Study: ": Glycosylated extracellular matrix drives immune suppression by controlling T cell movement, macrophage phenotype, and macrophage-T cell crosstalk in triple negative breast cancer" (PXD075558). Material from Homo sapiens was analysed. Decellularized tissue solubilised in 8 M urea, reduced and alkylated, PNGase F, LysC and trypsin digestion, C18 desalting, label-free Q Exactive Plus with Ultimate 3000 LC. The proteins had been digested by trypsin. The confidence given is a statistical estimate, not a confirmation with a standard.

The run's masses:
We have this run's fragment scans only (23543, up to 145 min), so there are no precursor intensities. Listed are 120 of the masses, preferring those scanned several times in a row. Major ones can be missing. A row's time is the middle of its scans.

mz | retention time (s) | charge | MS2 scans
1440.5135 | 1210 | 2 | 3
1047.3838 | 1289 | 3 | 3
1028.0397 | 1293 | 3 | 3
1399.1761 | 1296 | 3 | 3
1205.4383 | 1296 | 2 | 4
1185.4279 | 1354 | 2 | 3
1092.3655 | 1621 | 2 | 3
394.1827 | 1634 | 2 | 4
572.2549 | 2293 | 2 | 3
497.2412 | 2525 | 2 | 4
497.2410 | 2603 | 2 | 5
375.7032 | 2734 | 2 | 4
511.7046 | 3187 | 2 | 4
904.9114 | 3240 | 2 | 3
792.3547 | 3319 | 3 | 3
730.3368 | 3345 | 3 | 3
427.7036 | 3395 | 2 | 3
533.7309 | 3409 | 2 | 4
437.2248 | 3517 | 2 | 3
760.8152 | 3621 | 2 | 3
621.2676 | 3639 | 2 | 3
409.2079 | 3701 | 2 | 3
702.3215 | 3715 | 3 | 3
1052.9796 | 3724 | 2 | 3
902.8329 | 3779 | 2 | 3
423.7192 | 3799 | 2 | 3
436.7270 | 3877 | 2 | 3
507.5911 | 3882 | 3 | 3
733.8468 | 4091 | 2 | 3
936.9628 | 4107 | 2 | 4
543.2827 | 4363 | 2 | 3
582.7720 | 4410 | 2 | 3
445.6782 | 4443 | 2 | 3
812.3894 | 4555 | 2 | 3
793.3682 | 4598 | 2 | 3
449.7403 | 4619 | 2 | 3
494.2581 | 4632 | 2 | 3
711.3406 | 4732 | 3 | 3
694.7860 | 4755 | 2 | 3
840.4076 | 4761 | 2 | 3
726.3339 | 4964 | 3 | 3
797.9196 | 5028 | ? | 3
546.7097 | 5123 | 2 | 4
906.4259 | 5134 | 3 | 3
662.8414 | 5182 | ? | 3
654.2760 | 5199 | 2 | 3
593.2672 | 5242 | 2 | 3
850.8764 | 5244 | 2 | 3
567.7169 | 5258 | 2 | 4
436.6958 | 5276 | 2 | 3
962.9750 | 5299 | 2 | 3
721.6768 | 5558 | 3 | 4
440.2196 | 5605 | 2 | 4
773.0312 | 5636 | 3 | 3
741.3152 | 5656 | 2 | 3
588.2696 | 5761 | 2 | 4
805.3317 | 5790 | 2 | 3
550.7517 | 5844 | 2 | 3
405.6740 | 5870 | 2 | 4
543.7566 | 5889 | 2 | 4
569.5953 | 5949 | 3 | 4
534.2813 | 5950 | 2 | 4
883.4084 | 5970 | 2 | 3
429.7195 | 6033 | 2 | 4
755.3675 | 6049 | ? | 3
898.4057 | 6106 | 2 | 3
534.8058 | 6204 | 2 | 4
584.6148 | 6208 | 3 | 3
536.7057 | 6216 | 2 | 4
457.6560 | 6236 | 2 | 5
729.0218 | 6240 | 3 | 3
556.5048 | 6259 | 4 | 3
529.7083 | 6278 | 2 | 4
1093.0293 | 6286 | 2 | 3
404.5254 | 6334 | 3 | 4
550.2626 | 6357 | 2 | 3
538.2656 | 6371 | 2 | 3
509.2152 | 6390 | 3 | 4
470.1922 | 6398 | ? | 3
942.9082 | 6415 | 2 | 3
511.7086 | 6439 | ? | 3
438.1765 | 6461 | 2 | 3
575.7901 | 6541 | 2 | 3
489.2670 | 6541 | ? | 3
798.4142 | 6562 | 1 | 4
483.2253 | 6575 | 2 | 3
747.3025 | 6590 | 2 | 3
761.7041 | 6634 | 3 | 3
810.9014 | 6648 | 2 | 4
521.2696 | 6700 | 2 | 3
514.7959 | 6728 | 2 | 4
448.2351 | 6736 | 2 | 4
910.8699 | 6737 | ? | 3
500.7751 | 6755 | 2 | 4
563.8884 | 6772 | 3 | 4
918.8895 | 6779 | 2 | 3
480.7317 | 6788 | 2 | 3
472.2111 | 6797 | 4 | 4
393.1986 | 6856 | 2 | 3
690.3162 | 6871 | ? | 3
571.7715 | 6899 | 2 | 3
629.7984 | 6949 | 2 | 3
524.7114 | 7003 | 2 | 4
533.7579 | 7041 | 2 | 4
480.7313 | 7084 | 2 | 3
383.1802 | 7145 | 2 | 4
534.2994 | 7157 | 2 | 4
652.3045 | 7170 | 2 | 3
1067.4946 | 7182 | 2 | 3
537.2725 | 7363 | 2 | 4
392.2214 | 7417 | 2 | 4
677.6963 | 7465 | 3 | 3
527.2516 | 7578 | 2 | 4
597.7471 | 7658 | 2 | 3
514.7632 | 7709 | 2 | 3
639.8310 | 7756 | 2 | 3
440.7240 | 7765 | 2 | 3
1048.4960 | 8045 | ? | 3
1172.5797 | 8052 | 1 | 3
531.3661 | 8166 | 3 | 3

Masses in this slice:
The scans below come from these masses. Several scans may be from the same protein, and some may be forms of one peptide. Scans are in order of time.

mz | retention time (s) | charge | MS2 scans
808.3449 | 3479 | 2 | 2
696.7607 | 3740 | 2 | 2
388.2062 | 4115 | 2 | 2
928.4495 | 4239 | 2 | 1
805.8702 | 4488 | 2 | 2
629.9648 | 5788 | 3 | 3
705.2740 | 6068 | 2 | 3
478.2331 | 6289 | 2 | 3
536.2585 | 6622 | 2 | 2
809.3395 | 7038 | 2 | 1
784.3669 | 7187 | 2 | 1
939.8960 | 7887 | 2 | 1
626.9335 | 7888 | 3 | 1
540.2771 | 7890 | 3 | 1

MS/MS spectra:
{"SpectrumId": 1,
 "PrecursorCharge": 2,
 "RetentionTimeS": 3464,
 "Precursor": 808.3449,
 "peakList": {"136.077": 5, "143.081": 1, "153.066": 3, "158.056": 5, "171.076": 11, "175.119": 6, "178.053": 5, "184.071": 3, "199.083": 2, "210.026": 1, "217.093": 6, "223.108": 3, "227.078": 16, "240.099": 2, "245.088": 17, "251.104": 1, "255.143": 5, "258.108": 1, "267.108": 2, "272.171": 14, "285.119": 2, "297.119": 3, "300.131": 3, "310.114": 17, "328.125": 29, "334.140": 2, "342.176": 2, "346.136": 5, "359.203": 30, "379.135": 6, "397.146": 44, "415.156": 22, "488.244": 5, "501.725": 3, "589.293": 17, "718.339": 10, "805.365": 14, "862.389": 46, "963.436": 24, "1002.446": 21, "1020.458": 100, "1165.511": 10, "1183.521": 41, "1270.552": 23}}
Hits:
#1 [+43.0058]-GGSTSYGTGSETESPR (0.85)
Source protein: Fibrinogen alpha chain (FGA, P02671)
Identified fragments: y1 at 175.119, y2 at 272.171, y3 at 359.203, y4 at 488.244, y5 at 589.293, y6 at 718.339, y7 at 805.365, y8 at 862.389, y9 at 963.436, y10 at 1020.458, y11 at 1183.521, y12 at 1270.552, b2 at 158.056, b3 at 245.088, b4 at 346.136, y2-NH3 at 255.143, y3-NH3 at 342.176, y10-H2O at 1002.446, y10-H2O++ at 501.725, y11-H2O at 1165.511, b3-H2O at 227.078, b4-H2O at 328.125, b5-H2O at 415.156, a3 at 217.093, internal SY-CO at 223.108, internal SY at 251.104, Imm-Y at 136.077

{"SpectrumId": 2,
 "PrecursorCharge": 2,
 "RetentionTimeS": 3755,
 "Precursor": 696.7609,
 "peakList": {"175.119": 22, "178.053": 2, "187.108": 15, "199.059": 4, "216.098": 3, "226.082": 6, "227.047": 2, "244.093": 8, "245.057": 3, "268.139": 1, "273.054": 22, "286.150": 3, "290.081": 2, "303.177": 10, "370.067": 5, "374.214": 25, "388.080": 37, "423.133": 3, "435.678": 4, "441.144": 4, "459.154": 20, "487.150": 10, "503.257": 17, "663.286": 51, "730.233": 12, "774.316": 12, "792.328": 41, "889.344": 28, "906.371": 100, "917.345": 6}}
Hits:
#1 C[+39.9949]EDVNEC[+57.0215]EAQR (0.75)
Source protein: Fibulin-2 (FBLN2, P98095), if the peptide is right
Identified fragments: y1 at 175.119, y2 at 303.177, y3 at 374.214, y4 at 503.257, y5 at 663.286, y6 at 792.328, y7 at 906.371, b2 at 273.054, b3 at 388.080, b4 at 487.150, b6 at 730.233, y2-NH3 at 286.150, y6-H2O at 774.316, y7-NH3 at 889.344, b3-H2O at 370.067, a2 at 245.057, a4 at 459.154, internal NE-CO at 216.098, internal NE-H2O at 226.082, internal NE at 244.093, internal EC[+57.0215] at 290.081

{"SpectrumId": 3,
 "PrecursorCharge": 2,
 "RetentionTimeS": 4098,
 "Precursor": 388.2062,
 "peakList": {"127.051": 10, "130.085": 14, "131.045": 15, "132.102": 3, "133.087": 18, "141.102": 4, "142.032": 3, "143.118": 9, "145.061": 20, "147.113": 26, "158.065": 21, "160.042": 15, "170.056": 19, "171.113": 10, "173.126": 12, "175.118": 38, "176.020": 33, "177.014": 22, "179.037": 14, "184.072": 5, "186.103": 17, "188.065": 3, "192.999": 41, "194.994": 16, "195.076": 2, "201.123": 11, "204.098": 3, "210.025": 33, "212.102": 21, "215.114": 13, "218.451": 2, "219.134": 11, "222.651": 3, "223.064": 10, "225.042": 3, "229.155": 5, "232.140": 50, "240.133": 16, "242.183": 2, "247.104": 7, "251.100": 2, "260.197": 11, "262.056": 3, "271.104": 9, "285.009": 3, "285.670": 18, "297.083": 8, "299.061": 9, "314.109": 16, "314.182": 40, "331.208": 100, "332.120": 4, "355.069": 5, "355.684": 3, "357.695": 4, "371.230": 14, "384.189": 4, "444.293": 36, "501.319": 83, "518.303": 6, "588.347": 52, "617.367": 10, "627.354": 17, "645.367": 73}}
Hits:
#1 [+43.0058]-SGSGLVGR (0.90)
Source protein: Clusterin (CLU, P10909)
Identified fragments: y1 at 175.118, y2 at 232.140, y3 at 331.208, y4 at 444.293, y4++ at 222.651, y5 at 501.319, y6 at 588.347, y7 at 645.367, b1 at 131.045, b2 at 188.065, b4 at 332.120, y2-NH3 at 215.114, y3-NH3 at 314.182, y6-H2O++ at 285.670, y7-H2O at 627.354, b2-H2O at 170.056, b4-H2O at 314.109, a3 at 247.104, internal GS-H2O at 127.051, internal GL-CO at 143.118, internal GS at 145.061, internal GL at 171.113

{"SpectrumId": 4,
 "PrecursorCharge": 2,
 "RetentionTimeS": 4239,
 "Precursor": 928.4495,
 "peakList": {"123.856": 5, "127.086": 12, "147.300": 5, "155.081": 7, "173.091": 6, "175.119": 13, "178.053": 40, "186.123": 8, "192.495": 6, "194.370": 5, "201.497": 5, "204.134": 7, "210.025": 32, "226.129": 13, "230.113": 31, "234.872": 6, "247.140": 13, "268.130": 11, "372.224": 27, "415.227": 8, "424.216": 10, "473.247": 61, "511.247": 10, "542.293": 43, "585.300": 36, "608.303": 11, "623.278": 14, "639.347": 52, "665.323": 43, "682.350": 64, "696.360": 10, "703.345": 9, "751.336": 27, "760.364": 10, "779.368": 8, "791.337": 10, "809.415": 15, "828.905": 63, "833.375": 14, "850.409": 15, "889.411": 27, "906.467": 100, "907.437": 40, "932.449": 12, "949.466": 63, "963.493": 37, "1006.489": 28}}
Hits:
#1 VGPP[+15.9949]GSNGNPGPP[+15.9949]GPPGPSGK (0.55)
#2 VGPPGSNGNP[+15.9949]GPP[+15.9949]GPPGPSGK (0.10)
Too few site-determining ions to place the modification firmly.
Source protein: Collagen alpha-1(II) chain (COL2A1, P02458), if the peptide is right
Identified fragments (best match): y2 at 204.134, y6 at 542.293, y7 at 639.347, y8 at 696.360, y9 at 809.415, y10 at 906.467, y11 at 963.493, y19++ at 850.409, b5 at 424.216, b6 at 511.247, y2-H2O at 186.123, y11-H2O++ at 473.247, internal GPP[+15.9949] at 268.130

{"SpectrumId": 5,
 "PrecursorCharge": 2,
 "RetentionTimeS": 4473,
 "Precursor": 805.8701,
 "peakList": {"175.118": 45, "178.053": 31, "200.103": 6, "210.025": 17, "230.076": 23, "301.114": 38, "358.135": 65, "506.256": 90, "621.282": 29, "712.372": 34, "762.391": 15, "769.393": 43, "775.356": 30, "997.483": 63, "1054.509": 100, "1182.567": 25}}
Hits:
#1 [+43.0058]-GEAGAQGPMGPSGPAGAR (0.85)
Source protein: Collagen alpha-1(II) chain (COL2A1, P02458)
Identified fragments: y1 at 175.118, y8 at 712.372, y9 at 769.393, y11 at 997.483, y12 at 1054.509, y13 at 1182.567, b2 at 230.076, b3 at 301.114, b4 at 358.135, internal AQ at 200.103

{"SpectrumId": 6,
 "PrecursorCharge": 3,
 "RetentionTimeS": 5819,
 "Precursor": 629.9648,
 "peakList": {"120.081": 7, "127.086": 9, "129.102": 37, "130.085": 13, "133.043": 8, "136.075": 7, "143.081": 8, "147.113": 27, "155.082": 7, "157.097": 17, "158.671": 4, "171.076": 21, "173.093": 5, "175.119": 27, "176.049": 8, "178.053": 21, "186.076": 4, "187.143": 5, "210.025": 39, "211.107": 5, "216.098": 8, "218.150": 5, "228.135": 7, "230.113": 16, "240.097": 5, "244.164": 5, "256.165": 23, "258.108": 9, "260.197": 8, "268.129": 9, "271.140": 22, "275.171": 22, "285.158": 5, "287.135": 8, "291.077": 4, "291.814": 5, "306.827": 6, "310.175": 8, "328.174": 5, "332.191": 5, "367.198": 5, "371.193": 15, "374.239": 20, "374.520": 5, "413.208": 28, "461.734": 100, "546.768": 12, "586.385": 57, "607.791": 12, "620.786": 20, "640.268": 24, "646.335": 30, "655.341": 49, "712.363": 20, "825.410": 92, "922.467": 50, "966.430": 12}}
Hits:
#1 VGPP[+15.9949]GSNGNP[+15.9949]GPP[+15.9949]GPP[+15.9949]GPSGK (0.35)
Source protein: Collagen alpha-1(II) chain (COL2A1, P02458), if the peptide is right
Identified fragments: y1 at 147.113, y7 at 655.341, y7++ at 328.174, y8 at 712.363, y9 at 825.410, y9++ at 413.208, y10 at 922.467, y10++ at 461.734, y12++ at 546.768, b2 at 157.097, b4 at 367.198, b11 at 966.430, y1-NH3 at 130.085, y4-NH3 at 371.193, a2 at 129.102, internal GP-CO at 127.086, internal P[+15.9949]G-CO at 143.081, internal GP at 155.082, internal P[+15.9949]G at 171.076, internal PP[+15.9949] at 211.107, internal P[+15.9949]GS-H2O at 240.097, internal P[+15.9949]GS at 258.108, internal GPP[+15.9949] at 268.129

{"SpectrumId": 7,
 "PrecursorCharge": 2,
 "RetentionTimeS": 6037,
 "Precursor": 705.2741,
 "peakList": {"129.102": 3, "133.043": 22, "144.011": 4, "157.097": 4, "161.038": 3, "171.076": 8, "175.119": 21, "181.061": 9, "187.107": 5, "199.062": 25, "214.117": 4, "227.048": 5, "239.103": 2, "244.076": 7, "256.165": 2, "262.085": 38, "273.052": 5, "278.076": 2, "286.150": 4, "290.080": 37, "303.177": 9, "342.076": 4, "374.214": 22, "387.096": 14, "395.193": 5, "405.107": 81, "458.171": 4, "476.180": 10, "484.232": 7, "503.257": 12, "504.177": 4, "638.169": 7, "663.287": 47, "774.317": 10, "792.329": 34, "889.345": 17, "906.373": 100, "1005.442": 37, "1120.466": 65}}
Hits:
#1 C[+57.0215]EDVNEC[+57.0215]EAQR (0.99)
Source protein: Fibulin-2 (FBLN2, P98095)
Identified fragments: y1 at 175.119, y2 at 303.177, y3 at 374.214, y4 at 503.257, y5 at 663.287, y6 at 792.329, y7 at 906.373, y8 at 1005.442, y9 at 1120.466, b2 at 290.080, b3 at 405.107, b4 at 504.177, y2-NH3 at 286.150, y6-H2O at 774.317, y7-NH3 at 889.345, b3-H2O at 387.096, a1 at 133.043, a2 at 262.085, a4 at 476.180, internal VN at 214.117

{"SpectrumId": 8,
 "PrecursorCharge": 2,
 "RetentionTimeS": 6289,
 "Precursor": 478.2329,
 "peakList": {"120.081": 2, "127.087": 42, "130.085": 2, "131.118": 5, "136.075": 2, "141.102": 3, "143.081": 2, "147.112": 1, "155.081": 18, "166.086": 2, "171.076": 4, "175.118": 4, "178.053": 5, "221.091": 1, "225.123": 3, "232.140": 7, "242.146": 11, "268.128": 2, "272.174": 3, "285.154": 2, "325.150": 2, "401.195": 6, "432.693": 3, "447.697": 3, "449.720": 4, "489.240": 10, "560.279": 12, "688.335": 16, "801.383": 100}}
Hits:
#1 GPP[+15.9949]GAAGAEGR (0.90)
Source protein: Collagen alpha-1(XI) chain (COL11A1, P12107)
Identified fragments: y1 at 175.118, y2 at 232.140, y5 at 489.240, y6 at 560.279, y8 at 688.335, y9 at 801.383, y9++ at 401.195, y10++ at 449.720, b2 at 155.081, b3 at 268.128, b4 at 325.150, a2 at 127.087, internal AA at 143.081, internal P[+15.9949]G at 171.076

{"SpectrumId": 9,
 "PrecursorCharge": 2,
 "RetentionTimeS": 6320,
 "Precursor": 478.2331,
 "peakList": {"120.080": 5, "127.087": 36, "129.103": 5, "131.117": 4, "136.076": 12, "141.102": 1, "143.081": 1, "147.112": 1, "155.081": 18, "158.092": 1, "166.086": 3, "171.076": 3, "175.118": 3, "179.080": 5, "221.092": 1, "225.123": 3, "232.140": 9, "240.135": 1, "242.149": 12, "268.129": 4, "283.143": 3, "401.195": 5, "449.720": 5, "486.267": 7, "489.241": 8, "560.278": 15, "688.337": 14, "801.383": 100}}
The same precursor as scan 8. Shared peaks include scan 8's y1, y2, y5, y6, y8, y9, y9++ and y10++.
Hits:
#1 GPP[+15.9949]GAAGAEGR (0.90)
Source protein: Collagen alpha-1(XI) chain (COL11A1, P12107)
Identified fragments: y1 at 175.118, y2 at 232.140, y5 at 489.241, y6 at 560.278, y8 at 688.337, y9 at 801.383, y9++ at 401.195, y10++ at 449.720, b2 at 155.081, b3 at 268.129, y1-NH3 at 158.092, a2 at 127.087, a3 at 240.135, internal AA at 143.081, internal P[+15.9949]G at 171.076

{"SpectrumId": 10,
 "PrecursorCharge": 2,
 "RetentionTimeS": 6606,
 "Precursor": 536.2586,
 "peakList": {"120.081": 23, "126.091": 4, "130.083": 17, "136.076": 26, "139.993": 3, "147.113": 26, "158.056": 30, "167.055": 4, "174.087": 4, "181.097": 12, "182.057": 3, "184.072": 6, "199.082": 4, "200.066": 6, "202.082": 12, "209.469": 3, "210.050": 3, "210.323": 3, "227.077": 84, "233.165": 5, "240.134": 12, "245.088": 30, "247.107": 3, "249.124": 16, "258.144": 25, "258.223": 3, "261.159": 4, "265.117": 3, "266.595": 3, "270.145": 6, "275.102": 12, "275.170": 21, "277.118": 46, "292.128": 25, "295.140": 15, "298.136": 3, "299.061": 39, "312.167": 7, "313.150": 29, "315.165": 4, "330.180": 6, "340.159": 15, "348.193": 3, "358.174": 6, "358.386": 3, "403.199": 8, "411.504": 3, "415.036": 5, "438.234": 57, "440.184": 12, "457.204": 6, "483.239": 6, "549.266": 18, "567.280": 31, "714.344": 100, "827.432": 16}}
Hits:
#1 [+43.0058]-NSLFEYQK (0.90)
Source protein: Fibrinogen alpha chain (FGA, P02671)
Identified fragments: y1 at 147.113, y2 at 275.170, y3 at 438.234, y4 at 567.280, y5 at 714.344, y6 at 827.432, b1 at 158.056, b2 at 245.088, b3 at 358.174, y2-NH3 at 258.144, y4-H2O at 549.266, b2-H2O at 227.077, b3-H2O at 340.159, a3 at 330.180, internal LF-CO at 233.165, internal FE-CO at 249.124, internal LF at 261.159, internal FE at 277.118, internal YQ at 292.128, internal SLF at 348.193, internal FEY at 440.184, Imm-F at 120.081, Imm-Y at 136.076

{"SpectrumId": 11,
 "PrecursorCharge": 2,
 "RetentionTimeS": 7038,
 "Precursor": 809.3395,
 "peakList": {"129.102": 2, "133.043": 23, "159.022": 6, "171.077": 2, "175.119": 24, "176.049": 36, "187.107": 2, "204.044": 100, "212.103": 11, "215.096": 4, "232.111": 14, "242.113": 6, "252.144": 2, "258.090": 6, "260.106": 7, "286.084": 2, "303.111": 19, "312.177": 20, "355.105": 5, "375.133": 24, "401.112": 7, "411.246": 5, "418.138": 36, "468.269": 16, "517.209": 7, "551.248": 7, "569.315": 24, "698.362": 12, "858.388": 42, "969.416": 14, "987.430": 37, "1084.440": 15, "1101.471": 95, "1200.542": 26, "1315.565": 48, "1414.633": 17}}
Hits:
#1 [+43.0058]-C[+57.0215]VDVNEC[+57.0215]ETGVHR (0.90)
Source protein: Fibulin-2 (FBLN2, P98095)
Identified fragments: y1 at 175.119, y2 at 312.177, y3 at 411.246, y4 at 468.269, y5 at 569.315, y6 at 698.362, y7 at 858.388, y8 at 987.430, y9 at 1101.471, y10 at 1200.542, y11 at 1315.565, y12 at 1414.633, b1 at 204.044, b2 at 303.111, b3 at 418.138, b4 at 517.209, y8-H2O at 969.416, y9-NH3 at 1084.440, a1 at 176.049, Imm-C(cam) at 133.043

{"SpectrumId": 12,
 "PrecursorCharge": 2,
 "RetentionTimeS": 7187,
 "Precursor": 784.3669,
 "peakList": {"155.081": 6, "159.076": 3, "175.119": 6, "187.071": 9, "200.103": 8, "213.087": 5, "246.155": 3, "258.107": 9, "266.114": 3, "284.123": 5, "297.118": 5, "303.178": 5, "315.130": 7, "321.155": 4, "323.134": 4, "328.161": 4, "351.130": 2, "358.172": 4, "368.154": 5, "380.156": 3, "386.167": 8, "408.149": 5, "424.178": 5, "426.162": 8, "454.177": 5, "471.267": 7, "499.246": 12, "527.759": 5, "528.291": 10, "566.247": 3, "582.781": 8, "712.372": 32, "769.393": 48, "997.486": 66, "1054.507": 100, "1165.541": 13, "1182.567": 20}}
Compared with scan 5, this peptide measures about 43.01 Da lighter. The peaks in common include that scan's y1, y8, y9, y11, y12 and y13. Moved by the same mass: scan 5's b2 to 187.071, b3 to 258.107, b4 to 315.130.
Hits:
#1 GEAGAQGPMGPSGPAGAR (0.99)
Source protein: Collagen alpha-1(II) chain (COL2A1, P02458)
Identified fragments: y1 at 175.119, y2 at 246.155, y3 at 303.178, y5 at 471.267, y6 at 528.291, y8 at 712.372, y9 at 769.393, y11 at 997.486, y11++ at 499.246, y12 at 1054.507, y12++ at 527.759, y13 at 1182.567, b2 at 187.071, b3 at 258.107, b4 at 315.130, b5 at 386.167, y13-NH3 at 1165.541, y13-H2O++ at 582.781, b4-H2O at 297.118, b5-H2O at 368.154, a2 at 159.076, a5 at 358.172, internal GP at 155.081, internal AQ at 200.103, internal AGAQ at 328.161

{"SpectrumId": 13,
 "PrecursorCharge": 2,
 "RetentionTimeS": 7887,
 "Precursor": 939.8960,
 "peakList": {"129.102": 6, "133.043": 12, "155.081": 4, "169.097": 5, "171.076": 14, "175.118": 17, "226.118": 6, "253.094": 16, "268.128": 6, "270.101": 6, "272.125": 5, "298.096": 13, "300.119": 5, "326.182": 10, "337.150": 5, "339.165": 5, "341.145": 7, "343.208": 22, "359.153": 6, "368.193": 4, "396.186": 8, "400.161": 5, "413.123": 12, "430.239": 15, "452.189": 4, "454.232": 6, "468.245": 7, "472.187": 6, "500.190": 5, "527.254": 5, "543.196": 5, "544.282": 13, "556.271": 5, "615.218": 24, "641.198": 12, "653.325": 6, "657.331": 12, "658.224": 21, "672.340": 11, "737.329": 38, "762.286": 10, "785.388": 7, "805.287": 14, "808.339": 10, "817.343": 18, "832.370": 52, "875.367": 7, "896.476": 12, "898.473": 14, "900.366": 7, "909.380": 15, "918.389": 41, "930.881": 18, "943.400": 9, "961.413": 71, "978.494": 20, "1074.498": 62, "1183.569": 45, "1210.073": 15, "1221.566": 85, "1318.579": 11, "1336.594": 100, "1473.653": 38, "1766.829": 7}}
Hits:
#1 [+43.0058]-TTC[+57.0215]HDFLEC[+57.0215]QNSPAR (0.85)
Source protein: Fibulin-2 (FBLN2, P98095)
Identified fragments: y1 at 175.118, y3 at 343.208, y4 at 430.239, y5 at 544.282, y6 at 672.340, y7 at 832.370, y8 at 961.413, y9 at 1074.498, y10 at 1221.566, y11 at 1336.594, y12 at 1473.653, y12++ at 737.329, y13++ at 817.343, b4 at 543.196, b5 at 658.224, b6 at 805.287, y3-NH3 at 326.182, y5-NH3 at 527.254, y8-H2O at 943.400, y11-H2O at 1318.579, y13-H2O++ at 808.339, b7-H2O at 900.366, parent-H2O++ at 930.881, internal PA at 169.097, internal HD at 253.094, internal C[+57.0215]H-CO at 270.101, internal C[+57.0215]H at 298.096, internal HDF at 400.161, internal C[+57.0215]HD at 413.123, Imm-C(cam) at 133.043

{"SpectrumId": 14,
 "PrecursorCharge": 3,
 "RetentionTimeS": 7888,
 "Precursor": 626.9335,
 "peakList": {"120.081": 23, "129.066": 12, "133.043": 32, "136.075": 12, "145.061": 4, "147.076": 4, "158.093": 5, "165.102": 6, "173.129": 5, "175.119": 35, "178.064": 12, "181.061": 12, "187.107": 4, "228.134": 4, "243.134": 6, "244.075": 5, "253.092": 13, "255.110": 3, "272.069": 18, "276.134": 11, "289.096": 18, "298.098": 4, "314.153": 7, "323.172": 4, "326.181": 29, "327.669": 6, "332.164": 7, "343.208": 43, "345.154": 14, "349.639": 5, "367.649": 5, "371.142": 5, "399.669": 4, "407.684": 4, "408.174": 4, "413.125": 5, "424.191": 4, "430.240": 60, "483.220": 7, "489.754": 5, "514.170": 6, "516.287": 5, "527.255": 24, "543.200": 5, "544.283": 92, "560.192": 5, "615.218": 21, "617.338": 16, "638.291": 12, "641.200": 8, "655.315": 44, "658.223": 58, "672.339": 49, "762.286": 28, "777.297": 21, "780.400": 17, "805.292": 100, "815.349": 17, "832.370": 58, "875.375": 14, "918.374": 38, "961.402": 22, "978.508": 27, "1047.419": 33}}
The same neutral mass as scan 13, at another charge and at about the same time. The peaks in common include that scan's b5, b6, y1, y3, y4, y5, y6 and y7.
Hits:
#1 [+43.0058]-TTC[+57.0215]HDFLEC[+57.0215]QNSPAR (0.90)
Source protein: Fibulin-2 (FBLN2, P98095)
Identified fragments: y1 at 175.119, y3 at 343.208, y4 at 430.240, y5 at 544.283, y6 at 672.339, y7 at 832.370, b1 at 145.061, b4 at 543.200, b5 at 658.223, b6 at 805.292, b7 at 918.374, b8 at 1047.419, y1-NH3 at 158.093, y3-NH3 at 326.181, y5-NH3 at 527.255, y6-NH3 at 655.315, y6-H2O++ at 327.669, y7-NH3 at 815.349, y7-H2O++ at 407.684, y7-NH3++ at 408.174, a6 at 777.297, internal LE at 243.134, internal HD at 253.092, internal C[+57.0215]Q at 289.096, internal C[+57.0215]H at 298.098, internal C[+57.0215]HD at 413.125, internal TC[+57.0215]HD at 514.170, internal C[+57.0215]HDF at 560.192, Imm-F at 120.081, Imm-C(cam) at 133.043

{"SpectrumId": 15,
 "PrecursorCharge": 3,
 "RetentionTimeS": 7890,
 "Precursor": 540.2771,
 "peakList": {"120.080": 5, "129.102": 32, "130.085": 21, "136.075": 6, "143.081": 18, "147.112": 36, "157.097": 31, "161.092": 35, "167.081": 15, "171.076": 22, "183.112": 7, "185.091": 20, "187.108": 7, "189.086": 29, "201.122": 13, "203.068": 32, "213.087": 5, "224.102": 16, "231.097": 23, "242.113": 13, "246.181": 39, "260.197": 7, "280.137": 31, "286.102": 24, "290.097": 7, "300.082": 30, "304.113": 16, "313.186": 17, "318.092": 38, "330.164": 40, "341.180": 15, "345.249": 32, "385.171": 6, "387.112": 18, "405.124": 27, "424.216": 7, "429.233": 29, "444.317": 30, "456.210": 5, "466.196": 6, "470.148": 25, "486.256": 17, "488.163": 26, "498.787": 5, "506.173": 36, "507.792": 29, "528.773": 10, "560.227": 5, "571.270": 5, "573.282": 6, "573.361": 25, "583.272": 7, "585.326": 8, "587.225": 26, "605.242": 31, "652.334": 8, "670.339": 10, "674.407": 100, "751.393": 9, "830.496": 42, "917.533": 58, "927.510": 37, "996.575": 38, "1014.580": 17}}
Hits:
#1 TSDSDVPSGVTEVVVK (0.99)
Source protein: Clusterin (CLU, P10909)
Identified fragments: y1 at 147.112, y2 at 246.181, y3 at 345.249, y4 at 444.317, y5 at 573.361, y6 at 674.407, y8 at 830.496, y9 at 917.533, y10 at 1014.580, y10++ at 507.792, b2 at 189.086, b3 at 304.113, b5 at 506.173, b6 at 605.242, y1-H2O at 129.102, y1-NH3 at 130.085, y10-H2O at 996.575, y10-H2O++ at 498.787, b2-H2O at 171.076, b3-H2O at 286.102, b5-H2O at 488.163, b6-H2O at 587.225, a2 at 161.092, internal GV at 157.097, internal PS-H2O at 167.081, internal VT-H2O at 183.112, internal PS at 185.091, internal VT at 201.122, internal SD at 203.068, internal TE-H2O at 213.087, internal PSG-H2O at 224.102, internal TE at 231.097, internal PSG at 242.113, internal SDS at 290.097, internal DSD-H2O at 300.082, internal DSD at 318.092, internal VTE at 330.164, internal VPSG at 341.180, internal SDSD at 405.124, internal VTEV at 429.233, internal PSGVTE at 571.270

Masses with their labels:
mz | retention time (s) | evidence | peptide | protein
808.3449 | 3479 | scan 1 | [+43.0058]-GGSTSYGTGSETESPR | FGA
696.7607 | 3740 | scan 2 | C[+39.9949]EDVNEC[+57.0215]EAQR (uncertain) | FBLN2, if the peptide is right
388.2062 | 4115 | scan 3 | [+43.0058]-SGSGLVGR | CLU
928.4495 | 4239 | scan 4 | VGPP[+15.9949]GSNGNPGPP[+15.9949]GPPGPSGK (uncertain) | COL2A1, if the peptide is right
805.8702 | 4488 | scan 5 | [+43.0058]-GEAGAQGPMGPSGPAGAR | COL2A1
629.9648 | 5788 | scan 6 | VGPP[+15.9949]GSNGNP[+15.9949]GPP[+15.9949]GPP[+15.9949]GPSGK (only a guess) | COL2A1, if the peptide is right
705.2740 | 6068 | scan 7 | C[+57.0215]EDVNEC[+57.0215]EAQR | FBLN2
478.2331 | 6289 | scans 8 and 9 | GPP[+15.9949]GAAGAEGR | COL11A1
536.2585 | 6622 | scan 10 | [+43.0058]-NSLFEYQK | FGA
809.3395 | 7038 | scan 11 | [+43.0058]-C[+57.0215]VDVNEC[+57.0215]ETGVHR | FBLN2
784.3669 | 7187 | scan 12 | GEAGAQGPMGPSGPAGAR | COL2A1
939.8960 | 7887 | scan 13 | [+43.0058]-TTC[+57.0215]HDFLEC[+57.0215]QNSPAR | FBLN2
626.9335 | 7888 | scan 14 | [+43.0058]-TTC[+57.0215]HDFLEC[+57.0215]QNSPAR | FBLN2
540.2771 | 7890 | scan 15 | TSDSDVPSGVTEVVVK | CLU

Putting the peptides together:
- Scans 1 and 10: 2 peptides of Fibrinogen alpha chain (FGA, P02671). These scans cover residues 90-97 and 272-287 of its 866 residues.
- Scans 3 and 15: 2 peptides of Clusterin (CLU, P10909). These scans cover residues 131-138 and 393-408 of its 449 residues.
- Scans 7, 11, 13 and 14: 3 peptides of Fibulin-2 (FBLN2, P98095). These scans cover residues 856-868, 941-951 and 1071-1085 of its 1184 residues. Scan 2 may belong here too.